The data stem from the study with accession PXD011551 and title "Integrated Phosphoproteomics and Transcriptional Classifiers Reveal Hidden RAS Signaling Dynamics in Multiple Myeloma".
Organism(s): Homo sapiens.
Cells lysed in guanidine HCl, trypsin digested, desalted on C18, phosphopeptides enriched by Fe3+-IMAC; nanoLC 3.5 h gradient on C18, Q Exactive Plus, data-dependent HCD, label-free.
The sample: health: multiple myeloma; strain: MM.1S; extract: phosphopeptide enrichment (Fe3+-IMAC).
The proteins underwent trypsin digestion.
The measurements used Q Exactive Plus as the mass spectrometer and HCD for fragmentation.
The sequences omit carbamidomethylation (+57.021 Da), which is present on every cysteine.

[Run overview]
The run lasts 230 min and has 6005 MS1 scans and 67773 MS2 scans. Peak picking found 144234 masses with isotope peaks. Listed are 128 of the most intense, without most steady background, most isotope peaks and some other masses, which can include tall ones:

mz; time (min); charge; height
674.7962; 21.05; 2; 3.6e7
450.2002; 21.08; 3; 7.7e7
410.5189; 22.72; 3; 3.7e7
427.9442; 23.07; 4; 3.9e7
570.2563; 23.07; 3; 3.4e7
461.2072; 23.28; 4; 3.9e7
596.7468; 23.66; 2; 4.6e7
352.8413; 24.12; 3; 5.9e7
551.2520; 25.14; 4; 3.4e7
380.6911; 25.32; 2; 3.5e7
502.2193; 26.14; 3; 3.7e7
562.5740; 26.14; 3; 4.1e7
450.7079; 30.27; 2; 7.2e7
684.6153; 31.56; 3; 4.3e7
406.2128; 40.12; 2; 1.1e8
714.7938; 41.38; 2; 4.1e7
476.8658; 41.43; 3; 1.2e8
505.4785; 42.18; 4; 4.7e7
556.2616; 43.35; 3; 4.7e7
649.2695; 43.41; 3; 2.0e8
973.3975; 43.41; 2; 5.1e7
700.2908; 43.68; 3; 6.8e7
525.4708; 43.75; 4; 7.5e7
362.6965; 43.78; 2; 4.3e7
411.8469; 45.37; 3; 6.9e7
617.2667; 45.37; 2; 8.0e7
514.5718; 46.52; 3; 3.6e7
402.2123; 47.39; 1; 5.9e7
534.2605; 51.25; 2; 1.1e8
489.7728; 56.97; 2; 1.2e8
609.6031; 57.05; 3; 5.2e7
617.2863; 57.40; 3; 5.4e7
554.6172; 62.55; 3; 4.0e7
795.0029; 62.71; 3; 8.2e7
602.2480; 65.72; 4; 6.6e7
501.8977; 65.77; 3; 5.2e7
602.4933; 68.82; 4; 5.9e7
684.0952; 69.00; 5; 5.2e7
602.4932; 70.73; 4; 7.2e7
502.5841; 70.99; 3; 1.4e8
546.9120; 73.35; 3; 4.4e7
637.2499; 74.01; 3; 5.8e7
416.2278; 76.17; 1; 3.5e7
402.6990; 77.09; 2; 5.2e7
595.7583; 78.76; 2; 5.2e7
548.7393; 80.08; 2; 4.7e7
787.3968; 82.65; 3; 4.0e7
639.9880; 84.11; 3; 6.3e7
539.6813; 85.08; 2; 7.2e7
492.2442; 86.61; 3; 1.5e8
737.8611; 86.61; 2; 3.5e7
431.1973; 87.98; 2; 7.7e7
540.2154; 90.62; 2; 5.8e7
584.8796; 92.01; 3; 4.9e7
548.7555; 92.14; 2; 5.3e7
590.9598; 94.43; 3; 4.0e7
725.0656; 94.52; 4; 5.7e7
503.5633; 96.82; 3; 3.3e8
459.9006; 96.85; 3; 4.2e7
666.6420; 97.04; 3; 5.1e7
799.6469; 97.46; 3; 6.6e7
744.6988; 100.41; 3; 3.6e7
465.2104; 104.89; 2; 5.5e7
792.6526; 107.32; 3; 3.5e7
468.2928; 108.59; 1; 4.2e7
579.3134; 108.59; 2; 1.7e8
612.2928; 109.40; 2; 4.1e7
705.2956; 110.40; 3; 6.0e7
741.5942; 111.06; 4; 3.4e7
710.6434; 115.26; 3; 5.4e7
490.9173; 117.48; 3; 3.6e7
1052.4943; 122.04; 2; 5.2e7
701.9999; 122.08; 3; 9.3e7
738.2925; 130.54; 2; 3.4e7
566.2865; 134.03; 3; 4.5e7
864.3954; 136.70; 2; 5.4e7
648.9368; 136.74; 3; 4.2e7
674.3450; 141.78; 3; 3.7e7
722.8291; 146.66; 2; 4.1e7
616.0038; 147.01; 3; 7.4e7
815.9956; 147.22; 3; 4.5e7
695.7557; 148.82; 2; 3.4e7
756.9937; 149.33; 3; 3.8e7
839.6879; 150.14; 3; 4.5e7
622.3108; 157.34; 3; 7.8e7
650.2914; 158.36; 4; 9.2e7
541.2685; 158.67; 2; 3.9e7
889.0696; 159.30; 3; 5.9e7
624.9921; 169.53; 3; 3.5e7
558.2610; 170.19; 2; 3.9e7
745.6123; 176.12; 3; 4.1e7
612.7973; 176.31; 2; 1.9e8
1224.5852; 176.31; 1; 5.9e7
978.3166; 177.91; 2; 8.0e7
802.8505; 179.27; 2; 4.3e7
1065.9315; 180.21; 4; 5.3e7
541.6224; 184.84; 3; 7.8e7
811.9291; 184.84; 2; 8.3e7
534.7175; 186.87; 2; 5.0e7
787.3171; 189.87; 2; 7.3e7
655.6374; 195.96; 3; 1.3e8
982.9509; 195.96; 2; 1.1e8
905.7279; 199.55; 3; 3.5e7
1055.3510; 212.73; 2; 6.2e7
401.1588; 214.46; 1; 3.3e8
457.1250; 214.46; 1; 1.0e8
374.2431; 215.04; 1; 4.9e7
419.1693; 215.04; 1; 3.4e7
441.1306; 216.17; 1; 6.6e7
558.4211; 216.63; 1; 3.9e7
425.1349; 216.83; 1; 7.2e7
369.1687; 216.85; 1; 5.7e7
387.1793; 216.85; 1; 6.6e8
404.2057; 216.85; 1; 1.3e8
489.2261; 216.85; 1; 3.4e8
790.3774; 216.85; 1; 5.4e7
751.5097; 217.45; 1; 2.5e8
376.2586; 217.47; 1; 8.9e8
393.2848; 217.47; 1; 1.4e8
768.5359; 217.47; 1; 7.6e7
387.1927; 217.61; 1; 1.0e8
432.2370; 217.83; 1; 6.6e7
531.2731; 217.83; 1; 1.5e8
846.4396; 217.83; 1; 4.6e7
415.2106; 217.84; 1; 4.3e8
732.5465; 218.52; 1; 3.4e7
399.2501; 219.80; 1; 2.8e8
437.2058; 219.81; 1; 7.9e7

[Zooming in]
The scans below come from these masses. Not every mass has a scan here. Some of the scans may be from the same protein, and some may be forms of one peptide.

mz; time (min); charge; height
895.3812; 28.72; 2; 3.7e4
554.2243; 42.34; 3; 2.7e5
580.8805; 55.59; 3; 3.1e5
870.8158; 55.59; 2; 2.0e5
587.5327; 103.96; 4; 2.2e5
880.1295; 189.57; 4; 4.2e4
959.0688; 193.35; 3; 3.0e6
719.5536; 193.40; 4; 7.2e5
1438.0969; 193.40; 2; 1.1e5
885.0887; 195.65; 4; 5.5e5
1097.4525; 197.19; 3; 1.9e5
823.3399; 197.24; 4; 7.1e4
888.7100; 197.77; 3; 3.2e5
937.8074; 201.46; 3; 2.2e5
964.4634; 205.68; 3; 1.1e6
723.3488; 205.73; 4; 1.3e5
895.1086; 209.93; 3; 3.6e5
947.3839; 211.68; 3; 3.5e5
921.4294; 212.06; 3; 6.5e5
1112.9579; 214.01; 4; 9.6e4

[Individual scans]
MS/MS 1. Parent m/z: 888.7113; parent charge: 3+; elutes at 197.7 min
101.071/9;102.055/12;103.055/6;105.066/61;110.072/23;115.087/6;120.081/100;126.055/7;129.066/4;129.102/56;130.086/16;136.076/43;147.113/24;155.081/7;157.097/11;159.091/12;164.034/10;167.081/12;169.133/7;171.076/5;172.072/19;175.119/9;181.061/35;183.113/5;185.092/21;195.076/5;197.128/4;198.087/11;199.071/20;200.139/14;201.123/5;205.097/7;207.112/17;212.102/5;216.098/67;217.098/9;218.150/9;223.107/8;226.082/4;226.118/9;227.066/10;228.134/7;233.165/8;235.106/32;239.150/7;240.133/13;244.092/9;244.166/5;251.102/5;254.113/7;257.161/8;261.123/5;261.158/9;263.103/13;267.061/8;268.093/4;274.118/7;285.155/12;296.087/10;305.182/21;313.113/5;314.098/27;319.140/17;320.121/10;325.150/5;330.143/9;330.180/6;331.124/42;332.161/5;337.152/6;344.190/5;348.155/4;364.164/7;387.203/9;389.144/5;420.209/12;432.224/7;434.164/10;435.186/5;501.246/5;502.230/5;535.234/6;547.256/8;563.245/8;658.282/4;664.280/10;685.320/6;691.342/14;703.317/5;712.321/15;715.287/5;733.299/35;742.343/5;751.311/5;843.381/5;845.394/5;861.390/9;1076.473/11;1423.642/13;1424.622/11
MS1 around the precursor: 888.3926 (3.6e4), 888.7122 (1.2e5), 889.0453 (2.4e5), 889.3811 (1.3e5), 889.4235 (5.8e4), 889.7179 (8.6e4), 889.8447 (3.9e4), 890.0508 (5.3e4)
Assignment: SQDFGNLFSFPSYSQKS[+79.9663]EDDSAK - about even, 45%; else SQDFGNLFSFPSYS[+79.9663]QKSEDDSAK - about even, 40%; else SQDFGNLFSFPS[+79.9663]YSQKSEDDSAK - less likely, 10%
The peaks do not settle the modification site.
Annotated peaks, assuming the first: 147.113 (y1) | 218.150 (y2) | 305.182 (y3) | 420.209 (y4) | 535.234 (y5) | 664.280 (y6) | 216.098 (b2) | 331.124 (b3) | 129.102 (y1-H2O) | 130.086 (y1-NH3) | 200.139 (y2-H2O) | 201.123 (y2-NH3) | 733.299 (y7-H3PO4) | 861.390 (y8-H3PO4) | 1423.642 (y13-H3PO4) | 712.321 (y13-H3PO4++) | 198.087 (b2-H2O) | 199.071 (b2-NH3) | 313.113 (b3-H2O) | 314.098 (b3-NH3) | 285.155 (int GNL) | 319.140 (int FGN) | 330.143 (int PSY-H2O) | 332.161 (int SFP) | 344.190 (int SQK) | 348.155 (int PSY) | 432.224 (int FGNL) | 434.164 (int DFGN) | 435.186 (int PSYS) | 563.245 (int PSYSQ) | 691.342 (int PSYSQK) | 101.071 (imm. Q) | 102.055 (imm. E) | 120.081 (imm. F) | 136.076 (imm. Y)

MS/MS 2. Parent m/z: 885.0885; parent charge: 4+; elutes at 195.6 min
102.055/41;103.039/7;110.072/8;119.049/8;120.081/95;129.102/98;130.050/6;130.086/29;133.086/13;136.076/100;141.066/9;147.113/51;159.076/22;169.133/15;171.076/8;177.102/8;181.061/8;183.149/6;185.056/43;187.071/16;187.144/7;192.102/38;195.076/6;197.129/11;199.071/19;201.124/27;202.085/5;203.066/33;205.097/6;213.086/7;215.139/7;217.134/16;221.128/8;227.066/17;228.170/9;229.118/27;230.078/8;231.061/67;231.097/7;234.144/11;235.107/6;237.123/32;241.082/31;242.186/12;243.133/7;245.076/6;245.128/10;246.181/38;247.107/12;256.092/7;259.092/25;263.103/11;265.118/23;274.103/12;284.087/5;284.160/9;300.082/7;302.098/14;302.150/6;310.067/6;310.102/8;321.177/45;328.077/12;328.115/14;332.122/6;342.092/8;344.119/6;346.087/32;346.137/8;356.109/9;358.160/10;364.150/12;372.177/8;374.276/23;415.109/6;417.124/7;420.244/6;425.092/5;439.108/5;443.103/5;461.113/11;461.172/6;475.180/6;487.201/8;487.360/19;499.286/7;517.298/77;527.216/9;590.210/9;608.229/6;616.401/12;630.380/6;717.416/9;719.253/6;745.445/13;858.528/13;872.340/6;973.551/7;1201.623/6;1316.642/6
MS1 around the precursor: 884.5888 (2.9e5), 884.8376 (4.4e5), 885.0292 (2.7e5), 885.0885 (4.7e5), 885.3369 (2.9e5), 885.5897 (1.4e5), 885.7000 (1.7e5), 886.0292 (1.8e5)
Assignment: YTFDFS[+79.9663]EEEDDDADDDDDDNNDLEELKVK via the M+2 peak - highly likely, 90%
Annotated peaks: 147.113 (y1) | 246.181 (y2) | 374.276 (y3) | 487.360 (y4) | 616.401 (y5) | 745.445 (y6) | 858.528 (y7) | 973.551 (y8) | 265.118 (b2) | 527.216 (b4) | 129.102 (y1-H2O) | 130.086 (y1-NH3) | 228.170 (y2-H2O) | 247.107 (b2-H2O) | 872.340 (b7-H3PO4) | 237.123 (a2) | 302.098 (int DDA) | 344.119 (int DNN) | 346.087 (int DDD) | 346.137 (int TFD-H2O) | 358.160 (int DLE) | 364.150 (int TFD) | 372.177 (int LEE) | 417.124 (int DDDA) | 461.113 (int DDDD) | 487.201 (int DLEE) | 102.055 (imm. E) | 120.081 (imm. F) | 136.076 (imm. Y)

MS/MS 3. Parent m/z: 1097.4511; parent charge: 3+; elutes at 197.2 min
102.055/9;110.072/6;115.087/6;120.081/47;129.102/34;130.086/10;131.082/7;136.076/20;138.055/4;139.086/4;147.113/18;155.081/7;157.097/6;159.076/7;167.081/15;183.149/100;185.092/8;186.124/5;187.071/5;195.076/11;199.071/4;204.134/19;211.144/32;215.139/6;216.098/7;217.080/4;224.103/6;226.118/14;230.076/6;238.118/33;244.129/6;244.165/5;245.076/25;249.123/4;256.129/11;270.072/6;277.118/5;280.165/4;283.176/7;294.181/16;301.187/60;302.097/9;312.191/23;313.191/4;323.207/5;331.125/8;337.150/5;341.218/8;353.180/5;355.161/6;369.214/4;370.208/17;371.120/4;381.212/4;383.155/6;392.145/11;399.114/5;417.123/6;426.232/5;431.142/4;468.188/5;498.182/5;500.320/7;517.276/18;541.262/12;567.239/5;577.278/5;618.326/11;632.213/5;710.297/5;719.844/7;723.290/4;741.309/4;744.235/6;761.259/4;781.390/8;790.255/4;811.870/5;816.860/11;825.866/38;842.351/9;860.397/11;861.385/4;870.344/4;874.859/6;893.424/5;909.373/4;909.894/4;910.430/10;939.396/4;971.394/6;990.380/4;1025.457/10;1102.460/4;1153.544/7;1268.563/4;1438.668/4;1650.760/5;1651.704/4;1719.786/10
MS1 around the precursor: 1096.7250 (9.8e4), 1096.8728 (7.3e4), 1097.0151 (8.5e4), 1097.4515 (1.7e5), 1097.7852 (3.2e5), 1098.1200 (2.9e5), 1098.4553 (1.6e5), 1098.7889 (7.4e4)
Assignment: ASPITNDGEDEFVPS[+79.9663]DGLDKDEYTFS[+79.9663]PGK - highly likely, 90%; else ASPIT[+79.9663]NDGEDEFVPSDGLDKDEYTFS[+79.9663]PGK - less likely, 10%
The peaks do not settle the modification site.
Annotated peaks, assuming the first: 147.113 (y1) | 204.134 (y2) | 301.187 (y3) | 468.188 (y4) | 159.076 (b2) | 256.129 (b3) | 369.214 (b4) | 129.102 (y1-H2O) | 130.086 (y1-NH3) | 186.124 (y2-H2O) | 283.176 (y3-H2O) | 370.208 (y4-H3PO4) | 517.276 (y5-H3PO4) | 618.326 (y6-H3PO4) | 781.390 (y7-H3PO4) | 910.430 (y8-H3PO4) | 1025.457 (y9-H3PO4) | 1153.544 (y10-H3PO4) | 577.278 (y10-H3PO4++) | 719.844 (y13-H3PO4++) | 238.118 (b3-H2O) | 131.082 (a2) | 341.218 (a4) | 294.181 (int PIT-H2O) | 302.097 (int DGE) | 312.191 (int PIT) | 331.125 (int TND) | 392.145 (int DEF) | 417.123 (int DGED) | 426.232 (int PITN) | 431.142 (int GEDE) | 541.262 (int PITND) | 102.055 (imm. E) | 120.081 (imm. F) | 136.076 (imm. Y)

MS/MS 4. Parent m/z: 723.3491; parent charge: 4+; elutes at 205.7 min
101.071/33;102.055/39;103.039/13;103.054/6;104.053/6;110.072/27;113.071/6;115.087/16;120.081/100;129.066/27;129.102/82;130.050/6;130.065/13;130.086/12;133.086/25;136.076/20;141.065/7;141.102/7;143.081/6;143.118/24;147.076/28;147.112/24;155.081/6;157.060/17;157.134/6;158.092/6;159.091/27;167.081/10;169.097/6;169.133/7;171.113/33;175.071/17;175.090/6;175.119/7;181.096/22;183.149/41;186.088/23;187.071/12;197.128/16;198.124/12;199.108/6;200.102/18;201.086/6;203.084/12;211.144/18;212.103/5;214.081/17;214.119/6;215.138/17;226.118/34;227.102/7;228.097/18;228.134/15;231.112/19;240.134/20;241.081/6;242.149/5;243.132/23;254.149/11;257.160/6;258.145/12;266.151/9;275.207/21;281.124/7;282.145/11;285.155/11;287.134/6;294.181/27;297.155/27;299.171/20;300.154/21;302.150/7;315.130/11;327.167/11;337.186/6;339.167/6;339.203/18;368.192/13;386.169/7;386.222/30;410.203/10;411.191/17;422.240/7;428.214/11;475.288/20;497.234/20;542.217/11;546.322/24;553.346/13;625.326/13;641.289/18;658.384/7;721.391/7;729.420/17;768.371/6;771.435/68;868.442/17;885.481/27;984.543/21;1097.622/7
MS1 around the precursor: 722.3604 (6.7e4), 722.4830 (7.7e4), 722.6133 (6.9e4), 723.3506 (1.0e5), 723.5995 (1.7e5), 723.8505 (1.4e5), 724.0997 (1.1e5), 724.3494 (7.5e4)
Assignment: SSGTASS[+79.9663]VAFT[+79.9663]PLQGLEIVNPQAAEKK - less likely, 30%; else SSGTAS[+79.9663]SVAFT[+79.9663]PLQGLEIVNPQAAEKK - less likely, 20%; else SSGT[+79.9663]ASSVAFT[+79.9663]PLQGLEIVNPQAAEKK - less likely, 5%; else SS[+79.9663]GTASSVAFT[+79.9663]PLQGLEIVNPQAAEKK - less likely, 5%
The peaks do not settle the modification site.
Annotated peaks, assuming the first: 147.112 (y1) | 275.207 (y2) | 475.288 (y4) | 546.322 (y5) | 771.435 (y7) | 386.222 (y7++) | 885.481 (y8) | 984.543 (y9) | 1097.622 (y10) | 175.071 (b2) | 129.102 (y1-H2O) | 130.086 (y1-NH3) | 868.442 (y8-NH3) | 157.060 (b2-H2O) | 214.081 (b3-H2O) | 315.130 (b4-H2O) | 386.169 (b5-H2O) | 147.076 (a2) | 282.145 (int GLE-H2O) | 297.155 (int PQA) | 299.171 (int LQG) | 300.154 (int GLE) | 339.203 (int PLQ) | 368.192 (int PQAA) | 428.214 (int QGLE) | 497.234 (int PQAAE) | 625.326 (int PQAAEK) | 101.071 (imm. Q) | 102.055 (imm. E) | 120.081 (imm. F)

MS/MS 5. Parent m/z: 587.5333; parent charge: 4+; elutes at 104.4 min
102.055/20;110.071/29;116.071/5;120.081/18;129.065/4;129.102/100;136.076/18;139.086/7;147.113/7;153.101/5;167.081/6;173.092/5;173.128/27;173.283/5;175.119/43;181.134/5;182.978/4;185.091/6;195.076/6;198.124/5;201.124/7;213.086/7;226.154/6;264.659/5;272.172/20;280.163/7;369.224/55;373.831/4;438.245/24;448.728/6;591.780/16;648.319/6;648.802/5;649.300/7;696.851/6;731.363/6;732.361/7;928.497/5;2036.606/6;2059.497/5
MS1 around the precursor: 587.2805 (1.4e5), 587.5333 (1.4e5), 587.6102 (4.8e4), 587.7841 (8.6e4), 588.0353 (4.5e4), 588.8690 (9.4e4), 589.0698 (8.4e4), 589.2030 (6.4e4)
Assignment: unknown

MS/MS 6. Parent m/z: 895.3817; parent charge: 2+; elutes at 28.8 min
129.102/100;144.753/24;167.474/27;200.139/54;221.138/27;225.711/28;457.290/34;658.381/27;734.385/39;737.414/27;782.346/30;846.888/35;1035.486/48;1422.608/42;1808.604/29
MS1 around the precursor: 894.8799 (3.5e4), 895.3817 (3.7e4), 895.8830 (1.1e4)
Assignment: KAS[+79.9663]GSENEGDYNPGRK via the M+1 peak - more likely than not, 65%; else KASGS[+79.9663]ENEGDYNPGRK via the M+1 peak - less likely, 15%; else KAS[+79.9663]GSEN[+0.9840]EGDYNPGRK - less likely, 5%
Annotated peaks, assuming the first: 457.290 (y4) | 734.385 (y6) | 1035.486 (y9) | 1422.608 (y13) | 200.139 (b2) | 129.102 (y1-H2O)

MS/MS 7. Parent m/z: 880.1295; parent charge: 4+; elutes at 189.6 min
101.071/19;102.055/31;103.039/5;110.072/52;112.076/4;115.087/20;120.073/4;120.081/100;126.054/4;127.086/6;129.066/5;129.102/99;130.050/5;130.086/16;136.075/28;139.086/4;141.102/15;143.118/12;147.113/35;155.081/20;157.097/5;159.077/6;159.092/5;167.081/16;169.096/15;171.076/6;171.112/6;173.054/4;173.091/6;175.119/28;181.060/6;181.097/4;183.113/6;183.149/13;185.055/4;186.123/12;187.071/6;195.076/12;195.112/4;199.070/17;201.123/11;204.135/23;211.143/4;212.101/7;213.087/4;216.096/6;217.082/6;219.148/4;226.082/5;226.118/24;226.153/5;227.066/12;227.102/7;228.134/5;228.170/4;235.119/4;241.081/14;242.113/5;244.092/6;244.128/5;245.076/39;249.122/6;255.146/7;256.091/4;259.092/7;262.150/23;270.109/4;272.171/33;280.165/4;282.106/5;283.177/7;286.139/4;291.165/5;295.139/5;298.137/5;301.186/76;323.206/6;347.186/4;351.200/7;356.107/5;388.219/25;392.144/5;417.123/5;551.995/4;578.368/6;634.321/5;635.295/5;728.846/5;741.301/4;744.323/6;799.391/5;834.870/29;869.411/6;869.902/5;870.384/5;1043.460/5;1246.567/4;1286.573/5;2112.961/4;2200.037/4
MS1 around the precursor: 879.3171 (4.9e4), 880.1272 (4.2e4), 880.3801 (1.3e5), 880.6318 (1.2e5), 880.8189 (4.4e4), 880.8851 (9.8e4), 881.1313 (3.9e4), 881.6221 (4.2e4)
Against scan 3, this peptide measures about 227.16 Da heavier. Recurring here: scan 3's y1, y2 and y3.
Assignment: VKAS[+79.9663]PITNDGEDEFVPS[+79.9663]DGLDKDEYTFSPGK - more likely than not, 75%; else VKAS[+79.9663]PIT[+79.9663]NDGEDEFVPSDGLDKDEYTFSPGK - less likely, 15%
The peaks do not settle the modification site.
Annotated peaks, assuming the first: 147.113 (y1) | 204.135 (y2) | 301.186 (y3) | 388.219 (y4) | 799.391 (y7) | 1043.460 (y9) | 1286.573 (y11) | 728.846 (y13++) | 228.170 (b2) | 129.102 (y1-H2O) | 130.086 (y1-NH3) | 186.123 (y2-H2O) | 283.177 (y3-H2O) | 635.295 (y11-NH3++) | 869.411 (y16-H3PO4++) | 2112.961 (y19-H3PO4) | 211.143 (b2-NH3) | 141.102 (b3-H2O++) | 578.368 (b6-H3PO4) | 1246.567 (b23-H3PO4++) | 242.113 (int SPG) | 286.139 (int DGL) | 392.144 (int DEF) | 417.123 (int DGED) | 102.055 (imm. E) | 120.081 (imm. F) | 136.075 (imm. Y)

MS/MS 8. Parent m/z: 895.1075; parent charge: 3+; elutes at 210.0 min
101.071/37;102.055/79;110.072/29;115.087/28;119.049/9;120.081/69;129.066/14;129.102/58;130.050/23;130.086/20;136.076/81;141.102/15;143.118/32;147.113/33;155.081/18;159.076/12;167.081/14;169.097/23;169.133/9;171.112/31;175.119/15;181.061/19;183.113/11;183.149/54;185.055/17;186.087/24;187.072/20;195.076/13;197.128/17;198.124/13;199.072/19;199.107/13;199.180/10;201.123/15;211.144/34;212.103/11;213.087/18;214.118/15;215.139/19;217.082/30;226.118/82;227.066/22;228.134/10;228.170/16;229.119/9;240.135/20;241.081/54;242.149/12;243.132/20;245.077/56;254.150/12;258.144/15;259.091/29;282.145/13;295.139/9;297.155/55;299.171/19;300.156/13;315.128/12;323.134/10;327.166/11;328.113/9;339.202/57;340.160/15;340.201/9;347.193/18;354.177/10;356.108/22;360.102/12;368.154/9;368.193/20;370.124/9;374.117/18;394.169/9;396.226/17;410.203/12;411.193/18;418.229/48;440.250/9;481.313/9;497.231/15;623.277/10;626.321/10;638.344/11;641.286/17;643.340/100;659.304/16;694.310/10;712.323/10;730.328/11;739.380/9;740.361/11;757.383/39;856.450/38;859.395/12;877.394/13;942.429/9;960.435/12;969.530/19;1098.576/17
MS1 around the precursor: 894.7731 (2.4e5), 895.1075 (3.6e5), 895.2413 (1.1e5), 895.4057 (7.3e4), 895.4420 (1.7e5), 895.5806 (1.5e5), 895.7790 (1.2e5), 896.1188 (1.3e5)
Assignment: SSGTASS[+79.9663]VAFTPLQGLEIVNPQAAEK via the M+1 peak - less likely, 20%; else SSGTAS[+79.9663]SVAFTPLQGLEIVNPQAAEK via the M+1 peak - less likely, 20%; else S[+79.9663]SGTASSVAFTPLQGLEIVNPQAAEK via the M+1 peak - less likely, 15%; else SS[+79.9663]GTASSVAFTPLQGLEIVNPQAAEK via the M+1 peak - less likely, 15%
The peaks do not settle the modification site.
Annotated peaks, assuming the first: 147.113 (y1) | 347.193 (y3) | 418.229 (y4) | 643.340 (y6) | 757.383 (y7) | 856.450 (y8) | 969.530 (y9) | 1098.576 (y10) | 129.102 (y1-H2O) | 130.086 (y1-NH3) | 258.144 (y2-H2O) | 740.361 (y7-NH3) | 315.128 (b4-H2O) | 659.304 (b8-H3PO4) | 730.328 (b9-H3PO4) | 282.145 (int GLE-H2O) | 297.155 (int PQA) | 299.171 (int LQG) | 300.156 (int GLE) | 339.202 (int PLQ) | 340.160 (int NPQ) | 368.193 (int PQAA) | 396.226 (int PLQG) | 440.250 (int TPLQ) | 497.231 (int PQAAE) | 101.071 (imm. Q) | 102.055 (imm. E) | 120.081 (imm. F)

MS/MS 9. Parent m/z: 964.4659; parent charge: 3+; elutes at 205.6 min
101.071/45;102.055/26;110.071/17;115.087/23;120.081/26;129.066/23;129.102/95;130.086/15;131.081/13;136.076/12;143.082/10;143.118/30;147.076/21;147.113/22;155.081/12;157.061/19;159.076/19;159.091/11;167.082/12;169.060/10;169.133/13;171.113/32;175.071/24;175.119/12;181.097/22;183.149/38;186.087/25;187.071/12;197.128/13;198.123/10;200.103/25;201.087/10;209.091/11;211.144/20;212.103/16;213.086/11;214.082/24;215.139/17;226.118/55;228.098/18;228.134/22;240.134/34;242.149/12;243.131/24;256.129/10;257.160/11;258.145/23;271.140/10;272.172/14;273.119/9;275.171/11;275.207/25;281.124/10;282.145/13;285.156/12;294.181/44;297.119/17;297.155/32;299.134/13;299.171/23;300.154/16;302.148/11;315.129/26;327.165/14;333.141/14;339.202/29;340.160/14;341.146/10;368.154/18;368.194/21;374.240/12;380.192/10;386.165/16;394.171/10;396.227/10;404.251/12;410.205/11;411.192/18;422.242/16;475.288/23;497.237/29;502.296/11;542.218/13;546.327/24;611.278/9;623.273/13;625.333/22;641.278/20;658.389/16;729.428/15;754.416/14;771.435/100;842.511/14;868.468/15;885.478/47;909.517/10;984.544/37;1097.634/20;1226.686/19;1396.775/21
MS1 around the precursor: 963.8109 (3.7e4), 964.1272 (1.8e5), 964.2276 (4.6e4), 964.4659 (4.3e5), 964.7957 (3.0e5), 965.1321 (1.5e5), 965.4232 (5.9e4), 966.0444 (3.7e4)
Assignment: SSGTASS[+79.9663]VAFT[+79.9663]PLQGLEIVNPQAAEKK via the M+1 peak - more likely than not, 65%; else SSGTAS[+79.9663]SVAFT[+79.9663]PLQGLEIVNPQAAEKK via the M+1 peak - less likely, 30%
The peaks do not settle the modification site.
Annotated peaks, assuming the first: 147.113 (y1) | 275.207 (y2) | 404.251 (y3) | 475.288 (y4) | 546.327 (y5) | 771.435 (y7) | 885.478 (y8) | 984.544 (y9) | 1097.634 (y10) | 1226.686 (y11) | 1396.775 (y13) | 175.071 (b2) | 333.141 (b4) | 129.102 (y1-H2O) | 130.086 (y1-NH3) | 754.416 (y7-NH3) | 909.517 (y17-H3PO4++) | 157.061 (b2-H2O) | 214.082 (b3-H2O) | 315.129 (b4-H2O) | 386.165 (b5-H2O) | 147.076 (a2) | 271.140 (int QAA) | 282.145 (int GLE-H2O) | 297.155 (int PQA) | 299.171 (int LQG) | 300.154 (int GLE) | 339.202 (int PLQ) | 340.160 (int NPQ) | 368.194 (int PQAA) | 396.227 (int PLQG) | 497.237 (int PQAAE) | 625.333 (int PQAAEK) | 101.071 (imm. Q) | 102.055 (imm. E) | 120.081 (imm. F)

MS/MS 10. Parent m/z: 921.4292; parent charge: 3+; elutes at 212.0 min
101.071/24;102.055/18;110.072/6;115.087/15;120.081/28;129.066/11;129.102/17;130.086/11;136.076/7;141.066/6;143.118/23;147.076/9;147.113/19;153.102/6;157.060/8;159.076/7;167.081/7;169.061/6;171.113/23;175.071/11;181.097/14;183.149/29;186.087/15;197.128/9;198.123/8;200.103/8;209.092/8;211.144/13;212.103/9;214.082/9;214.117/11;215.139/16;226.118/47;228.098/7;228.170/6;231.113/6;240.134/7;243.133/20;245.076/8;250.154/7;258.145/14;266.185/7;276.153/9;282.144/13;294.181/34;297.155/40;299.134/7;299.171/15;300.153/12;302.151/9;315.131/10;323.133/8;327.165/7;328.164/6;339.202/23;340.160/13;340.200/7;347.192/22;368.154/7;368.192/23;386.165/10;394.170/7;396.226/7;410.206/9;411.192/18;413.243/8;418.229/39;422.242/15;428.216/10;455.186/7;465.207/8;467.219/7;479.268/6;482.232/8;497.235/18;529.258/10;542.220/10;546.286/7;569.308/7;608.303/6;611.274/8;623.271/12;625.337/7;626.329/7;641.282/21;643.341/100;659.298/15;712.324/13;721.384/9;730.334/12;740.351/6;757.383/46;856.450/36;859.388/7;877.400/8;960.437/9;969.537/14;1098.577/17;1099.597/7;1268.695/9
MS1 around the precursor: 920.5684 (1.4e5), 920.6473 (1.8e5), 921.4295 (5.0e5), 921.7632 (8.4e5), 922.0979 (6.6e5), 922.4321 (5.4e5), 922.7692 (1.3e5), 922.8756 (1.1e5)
Assignment: SSGTASS[+79.9663]VAFT[+79.9663]PLQGLEIVNPQAAEK - about even, 40%; else SSGTAS[+79.9663]SVAFT[+79.9663]PLQGLEIVNPQAAEK - less likely, 30%; else SSGT[+79.9663]ASSVAFT[+79.9663]PLQGLEIVNPQAAEK - less likely, 10%; else SS[+79.9663]GTASSVAFT[+79.9663]PLQGLEIVNPQAAEK - less likely, 5%
The peaks do not settle the modification site.
Annotated peaks, assuming the first: 147.113 (y1) | 276.153 (y2) | 347.192 (y3) | 418.229 (y4) | 546.286 (y5) | 643.341 (y6) | 757.383 (y7) | 856.450 (y8) | 969.537 (y9) | 1098.577 (y10) | 175.071 (b2) | 129.102 (y1-H2O) | 130.086 (y1-NH3) | 258.145 (y2-H2O) | 529.258 (y5-NH3) | 740.351 (y7-NH3) | 626.329 (y12-NH3++) | 157.060 (b2-H2O) | 214.082 (b3-H2O) | 315.131 (b4-H2O) | 386.165 (b5-H2O) | 659.298 (b8-H3PO4) | 730.334 (b9-H3PO4) | 877.400 (b10-H3PO4) | 147.076 (a2) | 282.144 (int GLE-H2O) | 297.155 (int PQA) | 299.171 (int LQG) | 300.153 (int GLE) | 339.202 (int PLQ) | 340.160 (int NPQ) | 368.192 (int PQAA) | 396.226 (int PLQG) | 428.216 (int QGLE) | 497.235 (int PQAAE) | 101.071 (imm. Q) | 102.055 (imm. E) | 120.081 (imm. F)

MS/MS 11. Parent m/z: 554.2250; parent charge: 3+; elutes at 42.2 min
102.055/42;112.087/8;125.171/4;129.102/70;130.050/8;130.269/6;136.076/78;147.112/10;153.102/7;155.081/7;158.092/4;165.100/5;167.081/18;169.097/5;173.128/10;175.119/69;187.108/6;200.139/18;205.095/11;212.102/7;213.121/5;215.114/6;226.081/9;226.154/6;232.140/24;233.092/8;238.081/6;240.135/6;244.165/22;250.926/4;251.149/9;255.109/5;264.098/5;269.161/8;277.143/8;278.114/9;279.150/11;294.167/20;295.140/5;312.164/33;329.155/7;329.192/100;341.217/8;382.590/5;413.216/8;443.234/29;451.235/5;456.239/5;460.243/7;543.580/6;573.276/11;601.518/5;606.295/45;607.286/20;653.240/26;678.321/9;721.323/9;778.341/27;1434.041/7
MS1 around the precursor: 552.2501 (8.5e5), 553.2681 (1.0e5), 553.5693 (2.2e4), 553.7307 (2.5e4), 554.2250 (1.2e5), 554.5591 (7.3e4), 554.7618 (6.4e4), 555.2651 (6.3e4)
Assignment: KAS[+79.9663]GSENEGDYNPGR - about even, 60%; else KASGS[+79.9663]ENEGDYNPGR - about even, 40%
The peaks do not settle the modification site.
Annotated peaks, assuming the first: 175.119 (y1) | 232.140 (y2) | 329.192 (y3) | 165.100 (y3++) | 443.234 (y4) | 606.295 (y5) | 721.323 (y6) | 778.341 (y7) | 200.139 (b2) | 158.092 (y1-NH3) | 215.114 (y2-NH3) | 312.164 (y3-NH3) | 295.140 (y5-NH3++) | 269.161 (b3-H3PO4) | 413.216 (b5-H3PO4) | 155.081 (int PG) | 212.102 (int NP) | 278.114 (int YN) | 102.055 (imm. E) | 112.087 (imm. R-NH3) | 136.076 (imm. Y)

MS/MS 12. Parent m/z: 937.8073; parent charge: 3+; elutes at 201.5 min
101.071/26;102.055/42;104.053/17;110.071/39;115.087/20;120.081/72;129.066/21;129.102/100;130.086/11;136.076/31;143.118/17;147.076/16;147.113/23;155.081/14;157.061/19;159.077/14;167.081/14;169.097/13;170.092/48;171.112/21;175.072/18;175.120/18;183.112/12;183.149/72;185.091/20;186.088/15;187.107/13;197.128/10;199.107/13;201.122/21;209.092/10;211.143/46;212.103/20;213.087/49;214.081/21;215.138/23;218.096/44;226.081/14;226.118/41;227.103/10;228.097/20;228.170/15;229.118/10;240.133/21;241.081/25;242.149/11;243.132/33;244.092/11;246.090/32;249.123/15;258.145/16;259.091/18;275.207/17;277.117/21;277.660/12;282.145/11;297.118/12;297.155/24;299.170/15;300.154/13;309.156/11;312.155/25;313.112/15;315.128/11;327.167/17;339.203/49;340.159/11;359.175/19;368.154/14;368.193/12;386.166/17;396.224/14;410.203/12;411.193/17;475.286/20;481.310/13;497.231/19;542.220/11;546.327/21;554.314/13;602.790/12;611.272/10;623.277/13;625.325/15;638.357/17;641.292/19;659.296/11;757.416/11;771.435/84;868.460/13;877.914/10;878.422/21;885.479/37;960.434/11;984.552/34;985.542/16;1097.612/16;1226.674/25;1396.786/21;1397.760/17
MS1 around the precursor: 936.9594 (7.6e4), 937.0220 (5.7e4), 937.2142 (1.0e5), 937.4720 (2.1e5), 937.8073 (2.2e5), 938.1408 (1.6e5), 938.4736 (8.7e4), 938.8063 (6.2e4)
Assignment: SSGTASSVAFT[+79.9663]PLQGLEIVNPQAAEKK via the M+1 peak - less likely, 35%; else SSGTASS[+79.9663]VAFTPLQGLEIVNPQAAEKK via the M+1 peak - less likely, 20%; else SSGTAS[+79.9663]SVAFTPLQGLEIVNPQAAEKK via the M+1 peak - less likely, 15%; else SSGT[+79.9663]ASSVAFTPLQGLEIVNPQAAEKK via the M+1 peak - less likely, 5%
The peaks do not settle the modification site.
Annotated peaks, assuming the first: 147.113 (y1) | 275.207 (y2) | 475.286 (y4) | 546.327 (y5) | 771.435 (y7) | 885.479 (y8) | 984.552 (y9) | 1226.674 (y11) | 1396.786 (y13) | 175.072 (b2) | 129.102 (y1-H2O) | 130.086 (y1-NH3) | 868.460 (y8-NH3) | 157.061 (b2-H2O) | 214.081 (b3-H2O) | 315.128 (b4-H2O) | 386.166 (b5-H2O) | 659.296 (b8-H2O) | 147.076 (a2) | 240.133 (int SVA-H2O) | 258.145 (int SVA) | 282.145 (int GLE-H2O) | 297.155 (int PQA) | 299.170 (int LQG) | 300.154 (int GLE) | 339.203 (int PLQ) | 340.159 (int NPQ) | 368.193 (int PQAA) | 396.224 (int PLQG) | 101.071 (imm. Q) | 102.055 (imm. E) | 120.081 (imm. F)

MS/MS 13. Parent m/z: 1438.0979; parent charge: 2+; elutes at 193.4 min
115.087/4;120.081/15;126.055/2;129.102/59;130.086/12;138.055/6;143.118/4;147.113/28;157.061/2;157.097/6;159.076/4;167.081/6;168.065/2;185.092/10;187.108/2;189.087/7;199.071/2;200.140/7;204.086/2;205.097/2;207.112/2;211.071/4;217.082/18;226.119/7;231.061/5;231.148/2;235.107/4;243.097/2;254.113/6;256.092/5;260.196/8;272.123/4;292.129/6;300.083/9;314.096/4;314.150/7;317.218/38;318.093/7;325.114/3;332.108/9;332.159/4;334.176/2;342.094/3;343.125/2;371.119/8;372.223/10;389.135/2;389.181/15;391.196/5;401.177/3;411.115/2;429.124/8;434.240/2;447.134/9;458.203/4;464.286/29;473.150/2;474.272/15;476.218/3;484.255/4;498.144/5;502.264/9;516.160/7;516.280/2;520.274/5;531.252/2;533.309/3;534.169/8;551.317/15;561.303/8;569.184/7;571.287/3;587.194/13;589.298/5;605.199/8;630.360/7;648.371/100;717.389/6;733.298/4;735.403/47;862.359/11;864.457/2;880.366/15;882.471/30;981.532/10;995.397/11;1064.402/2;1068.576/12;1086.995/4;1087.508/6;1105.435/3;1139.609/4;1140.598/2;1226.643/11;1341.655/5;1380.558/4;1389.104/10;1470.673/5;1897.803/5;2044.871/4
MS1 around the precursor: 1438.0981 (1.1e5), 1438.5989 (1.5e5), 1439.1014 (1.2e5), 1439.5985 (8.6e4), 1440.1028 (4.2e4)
Assignment: SEDDSAKFDS[+79.9663]NEEDSASVFSPSFGLK - almost certain, 98%
Annotated peaks: 147.113 (y1) | 260.196 (y2) | 317.218 (y3) | 464.286 (y4) | 551.317 (y5) | 648.371 (y6) | 735.403 (y7) | 882.471 (y8) | 981.532 (y9) | 1068.576 (y10) | 1139.609 (y11) | 1226.643 (y12) | 1341.655 (y13) | 217.082 (b2) | 332.108 (b3) | 447.134 (b4) | 534.169 (b5) | 605.199 (b6) | 733.298 (b7) | 880.366 (b8) | 995.397 (b9) | 129.102 (y1-H2O) | 130.086 (y1-NH3) | 533.309 (y5-H2O) | 630.360 (y6-H2O) | 717.389 (y7-H2O) | 864.457 (y8-H2O) | 199.071 (b2-H2O) | 314.096 (b3-H2O) | 429.124 (b4-H2O) | 516.160 (b5-H2O) | 587.194 (b6-H2O) | 862.359 (b8-H2O) | 189.087 (a2) | 1389.104 (precursor-H3PO4++) | 157.097 (int SP-CO) | 159.076 (int SA) | 167.081 (int SP-H2O) | 185.092 (int SP) | 187.108 (int SV) | 200.140 (int AK) | 205.097 (int FG) | 207.112 (int FS-CO) | 231.061 (int DD) | 235.107 (int FS) | 254.113 (int SPS-H2O) | 272.123 (int SPS) | 292.129 (int SFG) | 300.083 (int DDS-H2O) | 314.150 (int FSP-H2O) | 318.093 (int DDS) | 332.159 (int FSP) | 334.176 (int SVF) | 389.181 (int PSFG) | 391.196 (int KFD) | 434.240 (int SAKF) | 502.264 (int PSFGL) | 120.081 (imm. F)

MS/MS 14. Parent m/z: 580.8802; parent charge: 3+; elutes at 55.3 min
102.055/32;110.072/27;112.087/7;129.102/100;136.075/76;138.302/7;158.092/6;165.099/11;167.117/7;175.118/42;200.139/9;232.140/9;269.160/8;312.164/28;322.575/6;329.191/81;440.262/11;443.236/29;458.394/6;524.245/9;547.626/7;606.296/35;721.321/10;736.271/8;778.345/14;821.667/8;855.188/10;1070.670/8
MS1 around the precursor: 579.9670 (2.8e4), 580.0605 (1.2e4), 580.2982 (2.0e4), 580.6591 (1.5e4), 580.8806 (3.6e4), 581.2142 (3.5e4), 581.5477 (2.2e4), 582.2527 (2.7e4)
Assignment: KAS[+79.9663]GS[+79.9663]ENEGDYNPGR - almost certain, 99%
Annotated peaks: 175.118 (y1) | 232.140 (y2) | 329.191 (y3) | 165.099 (y3++) | 443.236 (y4) | 606.296 (y5) | 721.321 (y6) | 778.345 (y7) | 200.139 (b2) | 158.092 (y1-NH3) | 312.164 (y3-NH3) | 269.160 (b3-H3PO4) | 736.271 (b7-H3PO4) | 102.055 (imm. E) | 112.087 (imm. R-NH3) | 136.075 (imm. Y)

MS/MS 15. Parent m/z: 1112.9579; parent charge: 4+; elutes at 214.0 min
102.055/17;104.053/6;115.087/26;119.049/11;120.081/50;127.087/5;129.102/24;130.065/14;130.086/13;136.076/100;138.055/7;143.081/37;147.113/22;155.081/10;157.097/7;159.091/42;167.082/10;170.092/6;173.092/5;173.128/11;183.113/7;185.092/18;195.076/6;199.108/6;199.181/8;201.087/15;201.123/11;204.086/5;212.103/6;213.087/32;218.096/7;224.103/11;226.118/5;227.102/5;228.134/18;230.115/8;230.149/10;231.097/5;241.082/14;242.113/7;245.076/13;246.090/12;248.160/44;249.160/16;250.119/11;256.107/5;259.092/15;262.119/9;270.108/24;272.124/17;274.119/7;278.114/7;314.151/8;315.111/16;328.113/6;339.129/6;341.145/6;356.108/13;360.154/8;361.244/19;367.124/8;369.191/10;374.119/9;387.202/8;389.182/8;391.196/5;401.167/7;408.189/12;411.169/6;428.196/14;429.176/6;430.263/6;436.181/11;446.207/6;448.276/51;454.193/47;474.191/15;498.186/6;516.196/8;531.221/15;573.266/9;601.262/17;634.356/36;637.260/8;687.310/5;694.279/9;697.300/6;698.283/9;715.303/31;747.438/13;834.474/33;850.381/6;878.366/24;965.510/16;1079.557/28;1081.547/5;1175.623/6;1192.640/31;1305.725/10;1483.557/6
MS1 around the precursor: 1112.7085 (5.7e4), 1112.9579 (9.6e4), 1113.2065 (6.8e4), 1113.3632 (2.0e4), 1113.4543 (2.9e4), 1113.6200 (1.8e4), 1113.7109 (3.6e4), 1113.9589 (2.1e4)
Assignment: AAEEDETQNQHDDSS[+79.9663]SDSGT[+79.9663]PSGPDFNYILNMSLWSLTK via the M+2 peak - less likely, 10%; else AAEEDETQNQHDDSSS[+79.9663]DSGT[+79.9663]PSGPDFNYILNMSLWSLTK via the M+2 peak - less likely, 5%; else AAEEDETQNQHDDSSSDS[+79.9663]GT[+79.9663]PSGPDFNYILNMSLWSLTK via the M+2 peak - less likely, 5%; else AAEEDETQNQHDDS[+79.9663]SSDSGT[+79.9663]PSGPDFNYILNMSLWSLTK via the M+2 peak - less likely, 5%
The peaks do not settle the modification site.
Annotated peaks, assuming the first: 147.113 (y1) | 248.160 (y2) | 361.244 (y3) | 448.276 (y4) | 634.356 (y5) | 747.438 (y6) | 834.474 (y7) | 965.510 (y8) | 1079.557 (y9) | 1192.640 (y10) | 1305.725 (y11) | 143.081 (b2) | 272.124 (b3) | 401.167 (b4) | 516.196 (b5) | 1483.557 (b13) | 129.102 (y1-H2O) | 130.086 (y1-NH3) | 230.149 (y2-H2O) | 430.263 (y4-H2O) | 1175.623 (y10-NH3) | 498.186 (b5-H2O) | 115.087 (a2) | 127.087 (int GP-CO) | 155.081 (int GP) | 157.097 (int PS-CO) | 167.082 (int PS-H2O) | 173.092 (int AE-CO) | 173.128 (int SL-CO) | 183.113 (int SL-H2O) | 185.092 (int PS) | 201.087 (int AE) | 201.123 (int SL) | 212.103 (int TQ-H2O) | 213.087 (int PD) | 218.096 (int NM-CO) | 224.103 (int PSG-H2O) | 228.134 (int LN) | 230.115 (int TQ) | 231.097 (int ET) | 241.082 (int EE-H2O) | 242.113 (int PSG) | 245.076 (int ED) | 246.090 (int NM) | 250.119 (int NY-CO) | 256.107 (int WS-H2O) | 259.092 (int EE) | 262.119 (int FN) | 270.108 (int GPD) | 274.119 (int WS) | 278.114 (int NY) | 356.108 (int EED-H2O) | 360.154 (int PDF) | 369.191 (int SLW-H2O) | 374.119 (int EED) | 387.202 (int SLW) | 391.196 (int NYI) | 446.207 (int LNMS) | 454.193 (int PSGPD) | 601.262 (int PSGPDF) | 637.260 (int PDFNY) | 102.055 (imm. E) | 104.053 (imm. M) | 120.081 (imm. F) | 136.076 (imm. Y) | 159.091 (imm. W)

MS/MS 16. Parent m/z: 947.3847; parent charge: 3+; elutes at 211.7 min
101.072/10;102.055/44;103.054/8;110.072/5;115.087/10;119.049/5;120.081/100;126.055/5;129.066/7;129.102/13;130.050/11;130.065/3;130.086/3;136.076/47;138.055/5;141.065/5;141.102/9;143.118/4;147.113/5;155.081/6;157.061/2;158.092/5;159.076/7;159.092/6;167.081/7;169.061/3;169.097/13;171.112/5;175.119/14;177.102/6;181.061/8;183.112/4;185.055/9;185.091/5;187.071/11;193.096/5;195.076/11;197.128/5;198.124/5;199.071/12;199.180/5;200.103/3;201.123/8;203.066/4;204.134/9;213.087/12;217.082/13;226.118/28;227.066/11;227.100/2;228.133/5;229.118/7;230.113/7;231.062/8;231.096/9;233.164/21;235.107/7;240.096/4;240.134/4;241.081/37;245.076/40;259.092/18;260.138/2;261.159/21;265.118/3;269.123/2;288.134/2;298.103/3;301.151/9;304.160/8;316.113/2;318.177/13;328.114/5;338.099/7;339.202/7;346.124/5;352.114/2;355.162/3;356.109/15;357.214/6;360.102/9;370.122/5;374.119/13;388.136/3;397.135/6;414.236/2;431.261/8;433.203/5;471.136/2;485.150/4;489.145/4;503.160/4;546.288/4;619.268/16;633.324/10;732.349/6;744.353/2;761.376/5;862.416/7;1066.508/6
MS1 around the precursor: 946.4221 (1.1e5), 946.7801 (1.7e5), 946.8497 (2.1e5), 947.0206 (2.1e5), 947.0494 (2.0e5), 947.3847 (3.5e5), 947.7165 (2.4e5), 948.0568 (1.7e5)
Assignment: IFIEDTDS[+79.9663]ET[+79.9663]EDFAGFTQSDLNGK via the M+1 peak - less likely, 35%; else IFIEDT[+79.9663]DS[+79.9663]ETEDFAGFTQSDLNGK via the M+1 peak - less likely, 30%; else IFIEDT[+79.9663]DSET[+79.9663]EDFAGFTQSDLNGK via the M+1 peak - less likely, 25%
The peaks do not settle the modification site.
Annotated peaks, assuming the first: 147.113 (y1) | 204.134 (y2) | 318.177 (y3) | 431.261 (y4) | 546.288 (y5) | 633.324 (y6) | 761.376 (y7) | 1066.508 (y10) | 261.159 (b2) | 129.102 (y1-H2O) | 130.086 (y1-NH3) | 301.151 (y3-NH3) | 414.236 (y4-NH3) | 744.353 (y7-NH3) | 233.164 (a2) | 328.114 (int EDT-H2O) | 346.124 (int EDT) | 101.072 (imm. Q) | 102.055 (imm. E) | 120.081 (imm. F)

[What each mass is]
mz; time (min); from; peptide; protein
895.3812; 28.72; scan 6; KAS[+79.9663]GSENEGDYNPGRK via the M+1 peak (modification uncertain); TOP2B
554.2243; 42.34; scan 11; KAS[+79.9663]GSENEGDYNPGR (site uncertain); TOP2B
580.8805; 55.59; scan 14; KAS[+79.9663]GS[+79.9663]ENEGDYNPGR; TOP2B
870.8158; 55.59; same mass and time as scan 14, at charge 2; KAS[+79.9663]GS[+79.9663]ENEGDYNPGR; TOP2B
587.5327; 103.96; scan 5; no label; -
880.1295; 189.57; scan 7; VKAS[+79.9663]PITNDGEDEFVPS[+79.9663]DGLDKDEYTFSPGK (site uncertain); TOP2B
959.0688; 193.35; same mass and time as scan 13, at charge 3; SEDDSAKFDS[+79.9663]NEEDSASVFSPSFGLK; TOP2B
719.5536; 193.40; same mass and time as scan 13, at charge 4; SEDDSAKFDS[+79.9663]NEEDSASVFSPSFGLK; TOP2B
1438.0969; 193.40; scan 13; SEDDSAKFDS[+79.9663]NEEDSASVFSPSFGLK; TOP2B
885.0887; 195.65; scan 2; YTFDFS[+79.9663]EEEDDDADDDDDDNNDLEELKVK via the M+2 peak; TOP2B
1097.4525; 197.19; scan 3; ASPITNDGEDEFVPS[+79.9663]DGLDKDEYTFS[+79.9663]PGK (site uncertain); TOP2B
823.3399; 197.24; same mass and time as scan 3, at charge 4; ASPITNDGEDEFVPS[+79.9663]DGLDKDEYTFS[+79.9663]PGK (site uncertain); TOP2B
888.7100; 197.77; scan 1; SQDFGNLFSFPSYSQKS[+79.9663]EDDSAK (site uncertain); TOP2B
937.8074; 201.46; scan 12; SSGTASSVAFT[+79.9663]PLQGLEIVNPQAAEKK via the M+1 peak (only a guess); PRPF31, if the peptide is right
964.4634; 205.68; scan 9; SSGTASS[+79.9663]VAFT[+79.9663]PLQGLEIVNPQAAEKK via the M+1 peak (site uncertain); PRPF31
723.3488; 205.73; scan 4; SSGTASS[+79.9663]VAFT[+79.9663]PLQGLEIVNPQAAEKK (only a guess); PRPF31, if the peptide is right
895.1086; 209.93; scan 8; SSGTASS[+79.9663]VAFTPLQGLEIVNPQAAEK via the M+1 peak (only a guess); PRPF31, if the peptide is right
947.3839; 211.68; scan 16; IFIEDTDS[+79.9663]ET[+79.9663]EDFAGFTQSDLNGK via the M+1 peak (site uncertain); CDCA7L
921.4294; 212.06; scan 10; SSGTASS[+79.9663]VAFT[+79.9663]PLQGLEIVNPQAAEK (site uncertain); PRPF31
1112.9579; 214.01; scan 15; AAEEDETQNQHDDSS[+79.9663]SDSGT[+79.9663]PSGPDFNYILNMSLWSLTK via the M+2 peak (only a guess); TOP2B, if the peptide is right

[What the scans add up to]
- Scans 1, 2, 3, 6, 7, 11, 13 and 14: 7 peptides of DNA topoisomerase 2-beta (TOP2B, Q02880). These scans cover residues 1370-1427, 1441-1482 and 1548-1563 of its 1626 residues. Scan 15 may belong here too.
- Scans 9 and 10: 2 peptides of U4/U6 small nuclear ribonucleoprotein Prp31 (PRPF31, Q8WWY3). These scans cover residues 445-471 of its 499 residues. Scans 4, 8 and 12 may belong here too.